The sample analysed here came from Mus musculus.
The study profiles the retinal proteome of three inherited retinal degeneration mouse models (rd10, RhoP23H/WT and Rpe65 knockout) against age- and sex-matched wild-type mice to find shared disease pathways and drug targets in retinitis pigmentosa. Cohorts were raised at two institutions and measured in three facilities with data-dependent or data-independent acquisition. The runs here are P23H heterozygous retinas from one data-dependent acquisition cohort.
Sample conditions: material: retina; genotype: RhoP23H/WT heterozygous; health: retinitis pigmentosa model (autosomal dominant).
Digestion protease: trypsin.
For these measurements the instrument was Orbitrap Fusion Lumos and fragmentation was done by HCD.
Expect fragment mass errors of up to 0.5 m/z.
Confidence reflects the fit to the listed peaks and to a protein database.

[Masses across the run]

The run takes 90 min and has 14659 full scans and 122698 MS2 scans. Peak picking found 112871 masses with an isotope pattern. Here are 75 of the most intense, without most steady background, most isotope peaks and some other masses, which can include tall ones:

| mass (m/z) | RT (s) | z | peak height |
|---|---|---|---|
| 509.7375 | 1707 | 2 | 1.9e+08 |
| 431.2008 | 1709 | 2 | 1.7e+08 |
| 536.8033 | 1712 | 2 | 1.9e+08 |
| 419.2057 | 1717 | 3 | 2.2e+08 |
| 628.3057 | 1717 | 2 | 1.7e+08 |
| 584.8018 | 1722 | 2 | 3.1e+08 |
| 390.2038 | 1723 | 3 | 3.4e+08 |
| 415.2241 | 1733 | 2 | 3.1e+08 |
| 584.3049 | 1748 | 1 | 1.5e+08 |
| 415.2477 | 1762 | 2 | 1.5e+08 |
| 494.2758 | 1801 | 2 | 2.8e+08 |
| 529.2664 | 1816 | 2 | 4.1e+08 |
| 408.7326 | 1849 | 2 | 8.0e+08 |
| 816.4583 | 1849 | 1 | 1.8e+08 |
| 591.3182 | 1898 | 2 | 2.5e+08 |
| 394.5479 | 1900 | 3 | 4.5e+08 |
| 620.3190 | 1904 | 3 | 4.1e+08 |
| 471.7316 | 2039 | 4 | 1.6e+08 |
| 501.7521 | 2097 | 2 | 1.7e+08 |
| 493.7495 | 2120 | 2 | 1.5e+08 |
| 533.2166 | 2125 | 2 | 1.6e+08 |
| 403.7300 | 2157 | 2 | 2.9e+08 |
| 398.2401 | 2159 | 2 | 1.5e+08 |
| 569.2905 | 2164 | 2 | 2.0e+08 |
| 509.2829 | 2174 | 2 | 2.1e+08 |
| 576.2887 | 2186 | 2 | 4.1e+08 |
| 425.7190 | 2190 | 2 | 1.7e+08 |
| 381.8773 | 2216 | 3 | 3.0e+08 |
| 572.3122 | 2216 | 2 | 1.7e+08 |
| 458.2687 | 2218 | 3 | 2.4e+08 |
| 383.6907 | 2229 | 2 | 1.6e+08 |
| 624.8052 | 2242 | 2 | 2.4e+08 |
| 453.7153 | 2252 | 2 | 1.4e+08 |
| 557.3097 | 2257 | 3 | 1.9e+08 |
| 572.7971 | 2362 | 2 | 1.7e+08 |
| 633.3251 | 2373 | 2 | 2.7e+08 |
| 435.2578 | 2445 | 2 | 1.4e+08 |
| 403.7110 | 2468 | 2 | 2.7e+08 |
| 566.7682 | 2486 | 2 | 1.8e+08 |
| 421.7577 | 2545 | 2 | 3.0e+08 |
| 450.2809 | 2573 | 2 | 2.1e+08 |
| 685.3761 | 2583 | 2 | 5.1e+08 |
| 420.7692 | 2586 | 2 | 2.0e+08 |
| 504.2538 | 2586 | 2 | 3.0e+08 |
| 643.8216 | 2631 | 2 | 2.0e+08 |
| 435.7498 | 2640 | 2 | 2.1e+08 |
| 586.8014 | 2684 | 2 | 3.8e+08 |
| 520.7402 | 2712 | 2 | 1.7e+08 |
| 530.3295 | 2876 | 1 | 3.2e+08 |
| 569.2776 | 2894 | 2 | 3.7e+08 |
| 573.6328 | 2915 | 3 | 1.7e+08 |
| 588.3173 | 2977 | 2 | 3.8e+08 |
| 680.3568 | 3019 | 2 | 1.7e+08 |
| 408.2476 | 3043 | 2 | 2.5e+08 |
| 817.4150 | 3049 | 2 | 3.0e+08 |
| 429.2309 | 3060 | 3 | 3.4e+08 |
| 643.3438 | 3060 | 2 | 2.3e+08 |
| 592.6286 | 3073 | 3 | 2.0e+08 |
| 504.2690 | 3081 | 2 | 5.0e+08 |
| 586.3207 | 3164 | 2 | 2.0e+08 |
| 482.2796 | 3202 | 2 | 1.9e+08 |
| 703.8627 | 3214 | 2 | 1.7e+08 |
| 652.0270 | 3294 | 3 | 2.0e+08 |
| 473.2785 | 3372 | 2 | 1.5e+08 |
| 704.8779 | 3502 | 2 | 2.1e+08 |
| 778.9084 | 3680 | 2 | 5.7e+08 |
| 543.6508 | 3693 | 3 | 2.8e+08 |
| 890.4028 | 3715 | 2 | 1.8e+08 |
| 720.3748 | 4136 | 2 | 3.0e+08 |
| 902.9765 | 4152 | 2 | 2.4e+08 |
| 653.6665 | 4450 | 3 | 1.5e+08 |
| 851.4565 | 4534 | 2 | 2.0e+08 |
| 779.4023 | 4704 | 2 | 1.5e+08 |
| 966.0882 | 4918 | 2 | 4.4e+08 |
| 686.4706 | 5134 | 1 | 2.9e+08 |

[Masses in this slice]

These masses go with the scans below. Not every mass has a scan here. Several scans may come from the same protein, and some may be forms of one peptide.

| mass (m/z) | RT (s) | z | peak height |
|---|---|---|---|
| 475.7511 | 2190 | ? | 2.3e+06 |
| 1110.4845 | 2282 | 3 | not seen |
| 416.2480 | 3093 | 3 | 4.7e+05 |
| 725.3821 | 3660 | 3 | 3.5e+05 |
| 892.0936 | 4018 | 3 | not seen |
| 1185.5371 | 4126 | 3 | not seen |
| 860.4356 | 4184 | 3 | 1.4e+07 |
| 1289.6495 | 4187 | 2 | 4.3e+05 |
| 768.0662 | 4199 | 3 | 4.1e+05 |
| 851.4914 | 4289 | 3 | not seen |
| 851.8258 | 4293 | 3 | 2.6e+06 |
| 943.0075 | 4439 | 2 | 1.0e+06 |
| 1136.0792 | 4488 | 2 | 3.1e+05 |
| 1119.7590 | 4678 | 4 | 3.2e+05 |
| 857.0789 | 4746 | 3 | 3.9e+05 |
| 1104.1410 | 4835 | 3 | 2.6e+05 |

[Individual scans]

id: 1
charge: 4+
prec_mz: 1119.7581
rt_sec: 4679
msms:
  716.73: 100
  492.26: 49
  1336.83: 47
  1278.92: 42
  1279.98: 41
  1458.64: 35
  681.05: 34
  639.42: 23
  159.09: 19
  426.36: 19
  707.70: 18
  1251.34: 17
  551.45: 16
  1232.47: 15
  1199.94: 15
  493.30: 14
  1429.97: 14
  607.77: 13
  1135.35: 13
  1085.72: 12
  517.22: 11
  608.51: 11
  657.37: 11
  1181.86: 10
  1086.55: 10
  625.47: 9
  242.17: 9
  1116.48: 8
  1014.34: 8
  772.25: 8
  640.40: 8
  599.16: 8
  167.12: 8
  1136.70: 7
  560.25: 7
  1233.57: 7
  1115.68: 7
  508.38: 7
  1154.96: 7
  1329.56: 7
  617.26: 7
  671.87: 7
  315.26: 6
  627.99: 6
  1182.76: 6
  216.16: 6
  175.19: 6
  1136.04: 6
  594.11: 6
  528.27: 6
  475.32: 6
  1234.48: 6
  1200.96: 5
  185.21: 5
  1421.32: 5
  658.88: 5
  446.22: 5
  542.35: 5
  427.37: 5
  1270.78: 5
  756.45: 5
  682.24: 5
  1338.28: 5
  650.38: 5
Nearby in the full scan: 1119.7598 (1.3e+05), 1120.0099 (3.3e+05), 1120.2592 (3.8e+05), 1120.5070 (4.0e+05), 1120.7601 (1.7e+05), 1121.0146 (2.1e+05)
Candidates:
#1 KGELNDDYPSLQAMGWDGTEVGSFHVQSGAWVC[Carbamidomethyl]SQFPGYR, confident
Fragment ions: 716.73: b(13)++, 492.26: y(4), 1278.92: y(23)++, 681.05: b(12)++, 639.42: y(5), 159.09: Imm-W, 551.45: b(10)-H2O++, 1232.47: b(11), 1199.94: y(21)++, 493.30: y(4) 13C, 1135.35: y(20)++, 1085.72: y(19)++, 517.22: b(9)++, 657.37: b(6), 1014.34: y(8), 772.25: b(7), 560.25: b(10)++, 1233.57: b(11) 13C, 315.26: b(3), 175.19: y(1), 475.32: y(4)-NH3, 542.35: b(5), 650.38: y(10)++

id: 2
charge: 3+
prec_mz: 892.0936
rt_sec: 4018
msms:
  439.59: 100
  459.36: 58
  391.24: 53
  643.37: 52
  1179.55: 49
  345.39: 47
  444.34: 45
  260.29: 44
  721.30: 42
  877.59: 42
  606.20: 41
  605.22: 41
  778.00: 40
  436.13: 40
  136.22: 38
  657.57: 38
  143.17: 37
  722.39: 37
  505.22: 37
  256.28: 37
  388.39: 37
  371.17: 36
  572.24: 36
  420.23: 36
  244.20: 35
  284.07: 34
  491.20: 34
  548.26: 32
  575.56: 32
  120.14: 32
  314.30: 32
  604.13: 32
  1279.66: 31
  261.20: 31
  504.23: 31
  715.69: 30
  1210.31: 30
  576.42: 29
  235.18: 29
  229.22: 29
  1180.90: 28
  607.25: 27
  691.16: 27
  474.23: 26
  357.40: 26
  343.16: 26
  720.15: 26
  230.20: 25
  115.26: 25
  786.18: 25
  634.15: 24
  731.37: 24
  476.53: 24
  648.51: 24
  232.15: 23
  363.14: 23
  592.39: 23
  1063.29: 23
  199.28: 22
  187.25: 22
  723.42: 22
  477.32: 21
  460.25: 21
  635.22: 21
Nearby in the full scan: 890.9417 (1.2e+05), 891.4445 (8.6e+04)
Candidates:
#1 AALDC[Carbamidomethyl]C[Carbamidomethyl]VVDVQEYSADPHAIAGALK at M+1, leaning
#2 AALDC[Carbamidomethyl]C[Carbamidomethyl]VVDVQ[Deamidated]EYSADPHAIAGALK, doubtful
Deamidation and a 13C precursor both add about 1 Da.
Fragment ions, assuming the first: 459.36: y(5), 643.37: y(7), 260.29: y(2), 877.59: y(9), 136.22: Imm-Y, 657.57: y(13)++, 143.17: b(2), 256.28: b(3), 388.39: y(4), 371.17: b(4), 572.24: y(6), 691.16: b(6), 343.16: a(4), 115.26: a(2), 786.18: y(15)++, 648.51: y(13)-H2O++, 460.25: y(5) 13C

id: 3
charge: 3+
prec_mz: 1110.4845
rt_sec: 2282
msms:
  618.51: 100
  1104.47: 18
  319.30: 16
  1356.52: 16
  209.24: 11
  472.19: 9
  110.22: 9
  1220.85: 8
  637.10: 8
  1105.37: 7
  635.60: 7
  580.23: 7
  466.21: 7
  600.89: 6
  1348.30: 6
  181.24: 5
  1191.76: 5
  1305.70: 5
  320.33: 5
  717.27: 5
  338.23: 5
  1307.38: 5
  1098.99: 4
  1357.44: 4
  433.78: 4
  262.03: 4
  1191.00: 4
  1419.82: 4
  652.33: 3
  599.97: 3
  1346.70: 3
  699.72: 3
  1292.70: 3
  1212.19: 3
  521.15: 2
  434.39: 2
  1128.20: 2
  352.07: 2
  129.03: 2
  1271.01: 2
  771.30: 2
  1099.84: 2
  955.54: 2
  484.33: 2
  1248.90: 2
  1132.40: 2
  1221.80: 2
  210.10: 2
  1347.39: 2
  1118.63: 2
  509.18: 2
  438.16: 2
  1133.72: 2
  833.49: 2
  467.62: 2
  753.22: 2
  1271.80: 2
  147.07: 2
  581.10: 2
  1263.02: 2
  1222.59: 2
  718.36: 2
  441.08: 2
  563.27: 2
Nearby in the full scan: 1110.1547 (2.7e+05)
Candidates:
#1 HAEQNGPVDGQGDNPGSQAAEHGADTAVPSDGDK at M+1, leaning
#2 HAEQNGPVDGQGDNPGSQ[Deamidated]AAEHGADTAVPSDGDK, doubtful
#3 HAEQNGPVDGQGDN[Deamidated]PGSQAAEHGADTAVPSDGDK, doubtful
Fragment ions, assuming the first: 618.51: y(6), 1104.47: prec-H2O+++, 319.30: y(3), 1356.52: b(28)++, 209.24: b(2), 110.22: Imm-H, 580.23: b(5), 466.21: b(4), 181.24: a(2), 1305.70: b(13), 338.23: b(3), 262.03: y(2), 1191.00: y(25)++, 1419.82: b(14), 1346.70: y(28)++, 521.15: y(5), 434.39: y(4), 1271.01: b(26)++, 1248.90: y(26)++, 1132.40: y(12), 833.49: b(8), 581.10: b(5) 13C

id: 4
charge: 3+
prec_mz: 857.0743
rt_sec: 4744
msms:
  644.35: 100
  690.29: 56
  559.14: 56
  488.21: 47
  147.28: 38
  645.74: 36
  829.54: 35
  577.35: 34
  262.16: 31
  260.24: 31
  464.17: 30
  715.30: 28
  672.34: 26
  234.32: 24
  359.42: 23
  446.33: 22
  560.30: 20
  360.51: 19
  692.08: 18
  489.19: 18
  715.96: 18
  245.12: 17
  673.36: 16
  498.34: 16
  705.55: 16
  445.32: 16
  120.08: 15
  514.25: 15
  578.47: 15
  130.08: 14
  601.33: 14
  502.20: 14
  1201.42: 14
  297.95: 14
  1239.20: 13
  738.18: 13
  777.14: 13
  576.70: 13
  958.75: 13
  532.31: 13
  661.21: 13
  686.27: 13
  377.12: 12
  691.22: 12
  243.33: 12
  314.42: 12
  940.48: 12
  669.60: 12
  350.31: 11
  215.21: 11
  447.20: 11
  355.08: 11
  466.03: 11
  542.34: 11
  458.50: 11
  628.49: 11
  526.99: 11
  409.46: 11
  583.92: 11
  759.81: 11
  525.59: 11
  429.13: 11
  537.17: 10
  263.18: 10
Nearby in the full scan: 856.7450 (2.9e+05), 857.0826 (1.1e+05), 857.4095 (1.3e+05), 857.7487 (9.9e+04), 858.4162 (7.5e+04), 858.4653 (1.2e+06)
Candidates:
#1 NFDSLISSNC[Carbamidomethyl]TEELENAGVEVLK at M+1, tentative
#2 NFDSLISSN[Deamidated]C[Carbamidomethyl]TEELENAGVEVLK, doubtful
Fragment ions, assuming the first: 644.35: y(6), 690.29: b(6), 559.14: b(5)-H2O, 488.21: y(4), 147.28: y(1), 829.54: y(8), 577.35: b(5), 262.16: b(2), 260.24: y(2), 464.17: b(4), 715.30: y(7), 672.34: b(6)-H2O, 359.42: y(3), 489.19: y(4) 13C, 715.96: y(13)++, 245.12: b(2)-NH3 or y(4)++, 120.08: Imm-F, 578.47: b(5) 13C, 130.08: y(1)-NH3, 958.75: y(9), 377.12: b(3), 691.22: b(6) 13C

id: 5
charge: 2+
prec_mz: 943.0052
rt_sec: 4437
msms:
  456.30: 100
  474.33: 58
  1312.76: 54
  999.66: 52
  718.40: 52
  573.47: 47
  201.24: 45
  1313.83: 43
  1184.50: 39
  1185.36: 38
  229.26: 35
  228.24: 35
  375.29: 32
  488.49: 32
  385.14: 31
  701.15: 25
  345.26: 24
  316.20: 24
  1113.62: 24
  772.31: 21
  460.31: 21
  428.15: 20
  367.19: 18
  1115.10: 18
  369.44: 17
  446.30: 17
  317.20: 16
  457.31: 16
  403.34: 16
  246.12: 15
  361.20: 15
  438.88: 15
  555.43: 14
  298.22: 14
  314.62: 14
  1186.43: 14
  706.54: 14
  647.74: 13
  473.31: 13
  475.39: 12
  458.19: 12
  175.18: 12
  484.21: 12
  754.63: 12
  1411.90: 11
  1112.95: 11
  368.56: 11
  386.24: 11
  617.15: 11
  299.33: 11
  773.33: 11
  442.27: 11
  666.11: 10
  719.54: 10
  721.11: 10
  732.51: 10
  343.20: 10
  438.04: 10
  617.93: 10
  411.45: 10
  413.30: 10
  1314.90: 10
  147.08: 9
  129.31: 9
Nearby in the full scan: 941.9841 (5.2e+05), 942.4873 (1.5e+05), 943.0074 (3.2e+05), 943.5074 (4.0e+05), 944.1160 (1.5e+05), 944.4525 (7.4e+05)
Candidates:
#1 DISSAVQANPALTELSLR, confident
Fragment ions: 456.30: b(5)-H2O, 474.33: b(5), 1312.76: y(12), 999.66: y(9), 718.40: y(6), 573.47: b(6), 201.24: a(2), 1313.83: y(12) 13C, 1184.50: y(11), 229.26: b(2), 375.29: y(3), 488.49: y(4), 385.14: b(4)-H2O, 701.15: b(7), 316.20: b(3), 1113.62: y(10), 772.31: b(8), 446.30: a(5), 457.31: b(5)-H2O 13C, 403.34: b(4), 555.43: b(6)-H2O, 298.22: b(3)-H2O, 706.54: y(13)++, 475.39: b(5) 13C, 175.18: y(1), 1411.90: y(13), 386.24: b(4)-H2O 13C, 773.33: b(8) 13C, 719.54: y(6) 13C

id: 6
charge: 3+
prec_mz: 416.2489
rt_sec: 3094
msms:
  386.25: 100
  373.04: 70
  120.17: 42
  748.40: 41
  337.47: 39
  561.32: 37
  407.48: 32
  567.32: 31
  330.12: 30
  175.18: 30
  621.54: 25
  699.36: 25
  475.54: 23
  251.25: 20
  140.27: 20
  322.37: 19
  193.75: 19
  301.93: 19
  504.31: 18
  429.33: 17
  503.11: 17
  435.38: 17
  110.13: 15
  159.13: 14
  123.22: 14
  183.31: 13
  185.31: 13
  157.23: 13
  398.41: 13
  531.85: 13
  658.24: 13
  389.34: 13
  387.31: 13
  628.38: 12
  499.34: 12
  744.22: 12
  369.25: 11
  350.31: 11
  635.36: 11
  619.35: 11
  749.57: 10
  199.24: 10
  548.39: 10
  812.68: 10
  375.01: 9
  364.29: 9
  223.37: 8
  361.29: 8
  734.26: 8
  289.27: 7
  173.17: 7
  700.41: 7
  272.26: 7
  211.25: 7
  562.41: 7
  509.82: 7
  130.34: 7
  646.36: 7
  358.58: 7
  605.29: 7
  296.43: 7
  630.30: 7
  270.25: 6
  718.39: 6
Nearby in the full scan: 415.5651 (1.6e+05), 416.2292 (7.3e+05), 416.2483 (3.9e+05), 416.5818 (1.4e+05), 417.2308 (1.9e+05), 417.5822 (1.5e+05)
Candidates:
#1 LALHLAEIPNR, confident
Fragment ions: 386.25: y(3), 748.40: b(7), 567.32: y(10)++, 175.18: y(1), 699.36: y(6), 475.54: y(8)++, 193.75: y(3)++, 435.38: b(4), 110.13: Imm-H, 185.31: b(2), 157.23: a(2) or y(1)-H2O, 531.85: y(9)++, 387.31: y(3) 13C, 628.38: y(5), 499.34: y(4), 369.25: y(3)-NH3, 350.31: y(6)++, 619.35: b(6), 749.57: b(7) 13C, 548.39: b(5), 812.68: y(7), 375.01: b(7)++, 289.27: y(2), 700.41: y(6) 13C, 272.26: y(2)-NH3, 270.25: a(3)

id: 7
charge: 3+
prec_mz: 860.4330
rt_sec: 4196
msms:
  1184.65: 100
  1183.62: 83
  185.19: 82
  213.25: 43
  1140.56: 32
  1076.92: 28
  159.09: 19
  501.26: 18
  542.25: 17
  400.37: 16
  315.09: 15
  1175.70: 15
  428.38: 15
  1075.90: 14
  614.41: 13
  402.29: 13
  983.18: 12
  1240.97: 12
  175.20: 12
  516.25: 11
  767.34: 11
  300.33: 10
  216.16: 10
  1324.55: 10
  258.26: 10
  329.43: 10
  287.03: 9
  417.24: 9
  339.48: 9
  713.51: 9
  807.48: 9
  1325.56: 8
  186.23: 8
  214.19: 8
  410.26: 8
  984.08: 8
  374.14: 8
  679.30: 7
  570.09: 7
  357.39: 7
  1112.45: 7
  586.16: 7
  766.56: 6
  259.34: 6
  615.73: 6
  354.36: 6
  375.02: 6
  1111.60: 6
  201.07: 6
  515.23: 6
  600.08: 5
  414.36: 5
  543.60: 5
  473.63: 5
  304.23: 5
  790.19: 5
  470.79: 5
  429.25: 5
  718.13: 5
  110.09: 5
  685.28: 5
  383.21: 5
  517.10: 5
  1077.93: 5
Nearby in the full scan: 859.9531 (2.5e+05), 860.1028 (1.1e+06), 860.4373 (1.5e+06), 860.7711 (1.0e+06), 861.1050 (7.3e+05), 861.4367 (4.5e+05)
Candidates:
#1 VLSGAWVGFEHAGFQGQQYVLER at M+1, leaning
#2 VLSGAWVGFEHAGFQ[Deamidated]GQQYVLER, doubtful
#3 VLSGAWVGFEHAGFQGQ[Deamidated]QYVLER, doubtful
Fragment ions, assuming the first: 1183.62: b(11) or y(21)++, 185.19: a(2), 213.25: b(2), 159.09: Imm-W, 400.37: a(5) or y(3)-NH3, 428.38: b(5), 1075.90: y(18)++, 614.41: b(6), 983.18: y(17)++, 175.20: y(1), 516.25: y(4), 767.34: y(13)++, 300.33: b(3), 417.24: y(3), 713.51: b(7), 807.48: y(6), 410.26: b(5)-H2O, 1111.60: y(19)++, 304.23: y(2), 429.25: b(5) 13C, 110.09: Imm-H, 517.10: y(4) 13C

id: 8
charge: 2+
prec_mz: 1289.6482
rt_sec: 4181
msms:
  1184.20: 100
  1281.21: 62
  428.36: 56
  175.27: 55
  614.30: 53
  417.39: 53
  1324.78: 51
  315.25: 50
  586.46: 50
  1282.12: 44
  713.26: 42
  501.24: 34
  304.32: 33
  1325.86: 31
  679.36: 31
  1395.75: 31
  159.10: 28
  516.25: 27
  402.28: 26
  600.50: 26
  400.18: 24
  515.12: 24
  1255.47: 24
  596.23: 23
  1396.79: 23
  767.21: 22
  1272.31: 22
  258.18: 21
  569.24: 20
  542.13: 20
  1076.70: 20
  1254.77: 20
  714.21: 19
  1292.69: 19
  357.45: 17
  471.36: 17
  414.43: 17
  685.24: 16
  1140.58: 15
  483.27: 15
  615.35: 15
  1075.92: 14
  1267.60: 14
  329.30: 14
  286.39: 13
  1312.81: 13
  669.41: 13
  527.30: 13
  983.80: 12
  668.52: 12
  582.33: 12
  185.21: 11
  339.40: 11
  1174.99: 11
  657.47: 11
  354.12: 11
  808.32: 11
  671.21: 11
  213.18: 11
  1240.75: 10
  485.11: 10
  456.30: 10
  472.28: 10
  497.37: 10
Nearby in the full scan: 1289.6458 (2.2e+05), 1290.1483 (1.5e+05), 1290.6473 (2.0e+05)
Candidates:
#1 VLSGAWVGFEHAGFQGQQYVLER, confident
Fragment ions: 428.36: b(5), 175.27: y(1), 614.30: b(6), 417.39: y(3), 1324.78: y(11), 586.46: a(6), 713.26: b(7), 304.32: y(2), 1325.86: y(11) 13C, 679.36: y(5), 1395.75: y(12), 159.10: Imm-W, 516.25: y(4), 400.18: a(5) or y(3)-NH3, 596.23: b(6)-H2O, 1396.79: y(12) 13C, 767.21: y(13)++, 1254.77: b(12), 714.21: b(7) 13C, 357.45: b(4), 615.35: b(6) 13C, 1267.60: y(10), 329.30: a(4), 185.21: a(2), 339.40: b(4)-H2O, 213.18: b(2)

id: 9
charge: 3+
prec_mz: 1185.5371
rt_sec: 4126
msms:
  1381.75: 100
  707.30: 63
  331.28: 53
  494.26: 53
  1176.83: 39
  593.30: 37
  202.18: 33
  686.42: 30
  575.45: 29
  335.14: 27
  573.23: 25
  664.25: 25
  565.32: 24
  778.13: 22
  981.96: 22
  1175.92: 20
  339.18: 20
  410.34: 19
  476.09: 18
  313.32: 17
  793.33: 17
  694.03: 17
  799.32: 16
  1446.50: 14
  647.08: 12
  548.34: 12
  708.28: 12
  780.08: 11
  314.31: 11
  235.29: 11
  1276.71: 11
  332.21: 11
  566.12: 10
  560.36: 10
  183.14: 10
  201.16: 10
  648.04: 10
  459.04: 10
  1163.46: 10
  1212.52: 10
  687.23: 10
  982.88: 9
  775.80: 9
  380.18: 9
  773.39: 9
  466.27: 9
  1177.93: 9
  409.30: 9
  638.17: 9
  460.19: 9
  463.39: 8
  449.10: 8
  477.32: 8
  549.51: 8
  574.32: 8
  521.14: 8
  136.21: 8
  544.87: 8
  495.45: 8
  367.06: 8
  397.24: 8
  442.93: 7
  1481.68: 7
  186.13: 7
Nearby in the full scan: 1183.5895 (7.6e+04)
Candidates:
#1 NSEYVAEPIQAYIIPSGDAHQ[Deamidated]SEYIAPC[Carbamidomethyl]DC[Carbamidomethyl]R, doubtful
#2 NSEYVAEPIQ[Deamidated]AYIIPSGDAHQSEYIAPC[Carbamidomethyl]DC[Carbamidomethyl]R, doubtful
The doubt is over which residue is modified.
Fragment ions, assuming the first: 1381.75: y(24)++, 707.30: y(5), 331.28: b(3), 494.26: b(4), 1176.83: y(20)++, 593.30: b(5), 202.18: b(2), 335.14: y(2), 664.25: b(6), 565.32: a(5), 793.33: b(7), 1446.50: y(25)++, 708.28: y(5) 13C, 1276.71: y(22)++, 1212.52: y(21)++, 466.27: a(4), 136.21: Imm-Y, 495.45: b(4) 13C, 397.24: b(7)++, 1481.68: y(26)++

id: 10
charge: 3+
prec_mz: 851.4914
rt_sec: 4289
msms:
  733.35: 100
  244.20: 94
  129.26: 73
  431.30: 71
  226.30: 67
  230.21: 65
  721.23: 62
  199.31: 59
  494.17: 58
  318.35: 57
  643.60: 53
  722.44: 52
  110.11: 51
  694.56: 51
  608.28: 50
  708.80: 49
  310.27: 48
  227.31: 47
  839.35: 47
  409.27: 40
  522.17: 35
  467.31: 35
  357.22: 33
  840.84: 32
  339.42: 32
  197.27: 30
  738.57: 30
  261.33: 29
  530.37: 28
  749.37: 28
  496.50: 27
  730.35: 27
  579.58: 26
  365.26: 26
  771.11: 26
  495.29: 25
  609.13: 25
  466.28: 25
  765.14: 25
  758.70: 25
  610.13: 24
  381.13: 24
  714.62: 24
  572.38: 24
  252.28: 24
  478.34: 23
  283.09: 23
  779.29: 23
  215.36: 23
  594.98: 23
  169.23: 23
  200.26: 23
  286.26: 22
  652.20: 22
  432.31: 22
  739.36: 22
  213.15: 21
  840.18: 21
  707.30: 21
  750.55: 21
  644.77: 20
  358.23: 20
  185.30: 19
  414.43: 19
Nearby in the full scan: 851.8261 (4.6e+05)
Candidates:
#1 NELHNLLDKPQLQGIPVLVLGNK, confident
Fragment ions: 244.20: b(2), 431.30: y(4), 721.23: b(6), 494.17: b(4), 318.35: y(3), 643.60: y(6), 110.11: Imm-H, 608.28: b(5), 708.80: b(12)++, 839.35: y(8), 357.22: b(3), 738.57: y(14)++, 261.33: y(2), 530.37: y(5), 495.29: b(4) 13C, 609.13: b(5) 13C, 652.20: b(11)++, 432.31: y(4) 13C, 840.18: y(8) 13C, 644.77: y(6) 13C

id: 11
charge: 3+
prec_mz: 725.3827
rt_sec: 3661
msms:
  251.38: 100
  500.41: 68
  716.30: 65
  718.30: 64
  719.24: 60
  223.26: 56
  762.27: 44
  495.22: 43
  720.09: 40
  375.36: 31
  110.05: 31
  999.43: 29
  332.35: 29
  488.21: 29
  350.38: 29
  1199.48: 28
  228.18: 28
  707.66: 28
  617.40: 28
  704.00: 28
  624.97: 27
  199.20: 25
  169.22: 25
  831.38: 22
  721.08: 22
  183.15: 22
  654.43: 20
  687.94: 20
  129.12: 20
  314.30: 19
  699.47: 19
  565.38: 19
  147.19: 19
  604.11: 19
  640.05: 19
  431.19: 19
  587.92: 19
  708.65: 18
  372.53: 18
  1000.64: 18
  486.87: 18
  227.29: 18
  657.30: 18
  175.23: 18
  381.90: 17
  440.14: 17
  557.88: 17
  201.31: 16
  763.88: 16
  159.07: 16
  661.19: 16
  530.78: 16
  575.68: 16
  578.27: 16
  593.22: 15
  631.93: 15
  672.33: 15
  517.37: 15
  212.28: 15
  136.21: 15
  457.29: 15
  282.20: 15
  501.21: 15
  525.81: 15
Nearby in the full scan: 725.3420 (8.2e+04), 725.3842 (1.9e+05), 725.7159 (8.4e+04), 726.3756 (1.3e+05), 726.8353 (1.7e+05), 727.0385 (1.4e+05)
Candidates:
#1 C[Carbamidomethyl]KDISSAVQANPALTELSLR at M+1, tentative
#2 C[Carbamidomethyl]KDISSAVQAN[Deamidated]PALTELSLR, doubtful
Deamidation and a 13C precursor both add about 1 Da.
Fragment ions, assuming the first: 500.41: y(9)++, 718.30: y(6), 762.27: b(7), 495.22: b(9)++, 999.43: y(9), 488.21: y(4), 617.40: y(5), 831.38: y(7), 604.11: b(5), 431.19: b(8)++, 587.92: b(11)++, 657.30: y(12)++, 530.78: b(10)++, 593.22: y(11)++

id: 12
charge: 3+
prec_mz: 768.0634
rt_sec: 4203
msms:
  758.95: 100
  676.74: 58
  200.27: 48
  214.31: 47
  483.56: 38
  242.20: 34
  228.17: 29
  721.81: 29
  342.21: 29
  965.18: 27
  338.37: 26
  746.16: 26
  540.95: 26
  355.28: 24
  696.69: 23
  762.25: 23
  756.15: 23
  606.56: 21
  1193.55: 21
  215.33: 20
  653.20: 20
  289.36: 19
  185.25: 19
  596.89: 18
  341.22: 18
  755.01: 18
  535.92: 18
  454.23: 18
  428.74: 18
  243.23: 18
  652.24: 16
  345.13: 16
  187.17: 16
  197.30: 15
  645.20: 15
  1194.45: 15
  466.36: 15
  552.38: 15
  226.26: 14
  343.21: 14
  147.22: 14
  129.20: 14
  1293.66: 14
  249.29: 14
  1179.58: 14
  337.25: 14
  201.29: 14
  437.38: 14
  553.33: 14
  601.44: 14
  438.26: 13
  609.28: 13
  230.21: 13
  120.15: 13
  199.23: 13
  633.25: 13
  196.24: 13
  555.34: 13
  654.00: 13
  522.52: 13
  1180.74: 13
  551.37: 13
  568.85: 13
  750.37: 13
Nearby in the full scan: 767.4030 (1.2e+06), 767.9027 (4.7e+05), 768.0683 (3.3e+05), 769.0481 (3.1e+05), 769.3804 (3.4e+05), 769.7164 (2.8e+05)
Candidates: no reliable match

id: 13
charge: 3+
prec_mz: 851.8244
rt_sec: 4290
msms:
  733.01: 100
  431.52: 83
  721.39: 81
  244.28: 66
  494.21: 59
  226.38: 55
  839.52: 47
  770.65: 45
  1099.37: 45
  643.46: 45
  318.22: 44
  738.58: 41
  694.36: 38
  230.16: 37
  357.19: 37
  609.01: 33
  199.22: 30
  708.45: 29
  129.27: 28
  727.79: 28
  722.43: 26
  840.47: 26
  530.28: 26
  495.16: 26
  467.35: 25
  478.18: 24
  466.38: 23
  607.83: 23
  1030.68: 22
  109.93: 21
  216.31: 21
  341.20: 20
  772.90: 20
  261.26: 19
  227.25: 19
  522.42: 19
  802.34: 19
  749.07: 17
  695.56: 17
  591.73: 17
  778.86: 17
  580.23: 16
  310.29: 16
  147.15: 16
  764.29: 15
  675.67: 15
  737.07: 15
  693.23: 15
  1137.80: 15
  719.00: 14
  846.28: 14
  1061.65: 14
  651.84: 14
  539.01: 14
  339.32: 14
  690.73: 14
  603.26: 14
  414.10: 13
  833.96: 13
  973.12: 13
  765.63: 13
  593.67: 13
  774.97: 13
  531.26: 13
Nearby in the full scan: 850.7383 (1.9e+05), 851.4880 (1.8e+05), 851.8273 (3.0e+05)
Candidates:
#1 NELHNLLDKPQLQGIPVLVLGNK at M+1, fairly confident
Fragment ions: 733.01: y(20)+++, 721.39: b(6), 494.21: b(4), 839.52: y(8), 770.65: y(21)+++, 643.46: y(6), 318.22: y(3), 738.58: y(14)++, 357.19: b(3), 708.45: b(12)++, 722.43: b(6) 13C, 840.47: y(8) 13C, 530.28: y(5), 495.16: b(4) 13C, 216.31: y(4)++, 772.90: b(13)++, 261.26: y(2), 147.15: y(1), 1137.80: y(11) or b(21)-H2O++, 1061.65: b(19)++, 651.84: b(11)++, 973.12: y(18)++

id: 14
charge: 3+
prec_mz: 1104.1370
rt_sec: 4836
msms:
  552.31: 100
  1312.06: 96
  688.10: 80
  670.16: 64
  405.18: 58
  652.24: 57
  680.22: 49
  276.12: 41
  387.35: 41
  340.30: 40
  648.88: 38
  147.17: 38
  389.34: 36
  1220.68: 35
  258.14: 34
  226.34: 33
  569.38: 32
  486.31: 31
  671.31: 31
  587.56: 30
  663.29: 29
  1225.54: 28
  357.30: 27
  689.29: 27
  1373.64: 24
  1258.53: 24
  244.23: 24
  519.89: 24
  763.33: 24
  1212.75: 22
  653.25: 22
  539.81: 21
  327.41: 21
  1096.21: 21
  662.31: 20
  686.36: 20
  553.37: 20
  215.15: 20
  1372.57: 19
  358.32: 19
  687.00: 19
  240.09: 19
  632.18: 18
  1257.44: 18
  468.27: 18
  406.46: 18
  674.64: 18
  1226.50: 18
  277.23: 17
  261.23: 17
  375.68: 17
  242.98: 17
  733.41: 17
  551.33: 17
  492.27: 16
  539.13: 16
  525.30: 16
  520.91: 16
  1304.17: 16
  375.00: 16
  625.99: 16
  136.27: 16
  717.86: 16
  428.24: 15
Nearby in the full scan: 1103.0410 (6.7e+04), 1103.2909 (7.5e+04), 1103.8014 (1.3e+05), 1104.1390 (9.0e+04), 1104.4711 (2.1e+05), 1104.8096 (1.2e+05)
Candidates:
#1 ELDQTTPQYMEN[Deamidated]MEQVFEQC[Carbamidomethyl]QQFEEK, doubtful
#2 ELDQTTPQYMENMEQ[Deamidated]VFEQC[Carbamidomethyl]QQFEEK, doubtful
#3 ELDQTTPQ[Deamidated]YMENMEQVFEQC[Carbamidomethyl]QQFEEK, doubtful
The doubt is over which residue is modified.
Fragment ions, assuming the first: 552.31: y(4), 1312.06: y(20)++, 688.10: b(6), 405.18: y(3), 680.22: y(5), 276.12: y(2), 147.17: y(1), 486.31: b(4), 663.29: y(5)-NH3, 1225.54: y(9), 689.29: b(6) 13C, 662.31: y(5)-H2O, 553.37: y(4) 13C, 215.15: a(2), 1372.57: y(10), 687.00: y(10)++, 468.27: b(4)-H2O, 1226.50: y(9) 13C, 242.98: b(2), 136.27: Imm-Y

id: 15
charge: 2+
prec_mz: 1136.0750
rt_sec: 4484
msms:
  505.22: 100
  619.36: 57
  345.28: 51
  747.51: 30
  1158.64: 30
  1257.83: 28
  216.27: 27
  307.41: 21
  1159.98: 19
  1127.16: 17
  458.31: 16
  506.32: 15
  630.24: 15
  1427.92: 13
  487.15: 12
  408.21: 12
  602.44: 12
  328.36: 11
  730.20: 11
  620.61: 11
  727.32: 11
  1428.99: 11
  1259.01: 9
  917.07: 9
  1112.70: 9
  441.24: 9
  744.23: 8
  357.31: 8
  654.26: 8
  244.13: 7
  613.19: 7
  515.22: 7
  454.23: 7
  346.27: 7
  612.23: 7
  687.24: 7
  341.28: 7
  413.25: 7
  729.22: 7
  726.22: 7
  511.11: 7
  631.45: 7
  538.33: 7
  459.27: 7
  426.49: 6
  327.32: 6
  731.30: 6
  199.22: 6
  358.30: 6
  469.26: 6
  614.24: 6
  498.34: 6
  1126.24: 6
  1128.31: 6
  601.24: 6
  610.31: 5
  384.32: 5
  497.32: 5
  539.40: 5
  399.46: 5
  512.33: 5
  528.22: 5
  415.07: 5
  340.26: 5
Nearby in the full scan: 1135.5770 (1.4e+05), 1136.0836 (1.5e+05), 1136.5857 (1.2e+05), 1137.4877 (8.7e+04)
Candidates:
#1 TNELGDGGVGLVLQGLQNPTC[Carbamidomethyl]K at M+1, fairly confident
Fragment ions: 505.22: y(4), 619.36: y(5), 345.28: b(3), 747.51: y(6), 1158.64: y(10), 1257.83: y(11), 216.27: b(2), 307.41: y(2), 458.31: b(4), 506.32: y(4) 13C, 630.24: b(6), 1427.92: y(13), 408.21: y(3), 602.44: a(6) or y(5)-NH3, 328.36: b(3)-NH3, 620.61: y(11)-H2O++, 727.32: b(8)-NH3, 1428.99: y(13) 13C, 1259.01: y(11) 13C, 1112.70: b(12), 441.24: b(4)-NH3, 744.23: b(8), 515.22: b(5), 612.23: b(6)-H2O, 687.24: b(7), 459.27: b(4) 13C, 327.32: b(3)-H2O, 199.22: b(2)-NH3, 498.34: b(5)-NH3, 601.24: y(5)-H2O, 497.32: b(5)-H2O

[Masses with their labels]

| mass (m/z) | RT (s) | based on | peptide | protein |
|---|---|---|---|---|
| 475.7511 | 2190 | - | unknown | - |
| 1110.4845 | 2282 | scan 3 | HAEQNGPVDGQGDNPGSQAAEHGADTAVPSDGDK at M+1 (modification uncertain) | Hspa4 |
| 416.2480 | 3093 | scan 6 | LALHLAEIPNR | Mapda |
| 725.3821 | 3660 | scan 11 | C[Carbamidomethyl]KDISSAVQANPALTELSLR at M+1 (uncertain) | Rnh1 |
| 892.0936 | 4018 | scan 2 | AALDC[Carbamidomethyl]C[Carbamidomethyl]VVDVQEYSADPHAIAGALK at M+1 (uncertain) | Arhgap44 |
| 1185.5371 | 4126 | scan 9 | NSEYVAEPIQAYIIPSGDAHQ[Deamidated]SEYIAPC[Carbamidomethyl]DC[Carbamidomethyl]R (only a guess) | Xpnpep1, if the peptide is right |
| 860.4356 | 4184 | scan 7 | VLSGAWVGFEHAGFQGQQYVLER at M+1 (modification uncertain) | Cryba4 |
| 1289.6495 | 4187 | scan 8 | VLSGAWVGFEHAGFQGQQYVLER | Cryba4 |
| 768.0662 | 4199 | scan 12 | unknown | - |
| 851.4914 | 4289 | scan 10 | NELHNLLDKPQLQGIPVLVLGNK | Arl8b (or a close relative) |
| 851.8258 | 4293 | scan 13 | NELHNLLDKPQLQGIPVLVLGNK at M+1 | Arl8b (or a close relative) |
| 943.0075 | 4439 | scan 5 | DISSAVQANPALTELSLR | Rnh1 |
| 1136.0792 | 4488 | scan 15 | TNELGDGGVGLVLQGLQNPTC[Carbamidomethyl]K at M+1 | Rnh1 |
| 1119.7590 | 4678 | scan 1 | KGELNDDYPSLQAMGWDGTEVGSFHVQSGAWVC[Carbamidomethyl]SQFPGYR | Cryba4 |
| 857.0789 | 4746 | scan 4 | NFDSLISSNC[Carbamidomethyl]TEELENAGVEVLK at M+1 (only a guess) | Gsr, if the peptide is right |
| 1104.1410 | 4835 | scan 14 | ELDQTTPQYMEN[Deamidated]MEQVFEQC[Carbamidomethyl]QQFEEK (only a guess) | Pacsin2, if the peptide is right |

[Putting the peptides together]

- Scans 1, 7 and 8: 2 peptides of Beta-crystallin A4 (Cryba4, Q9JJV0). These scans cover residues 49-71 and 119-158 of its 196 residues.
- Scans 5, 11 and 15: 3 peptides of Ribonuclease inhibitor (Rnh1, Q91VI7). These scans cover residues 40-81 of its 456 residues.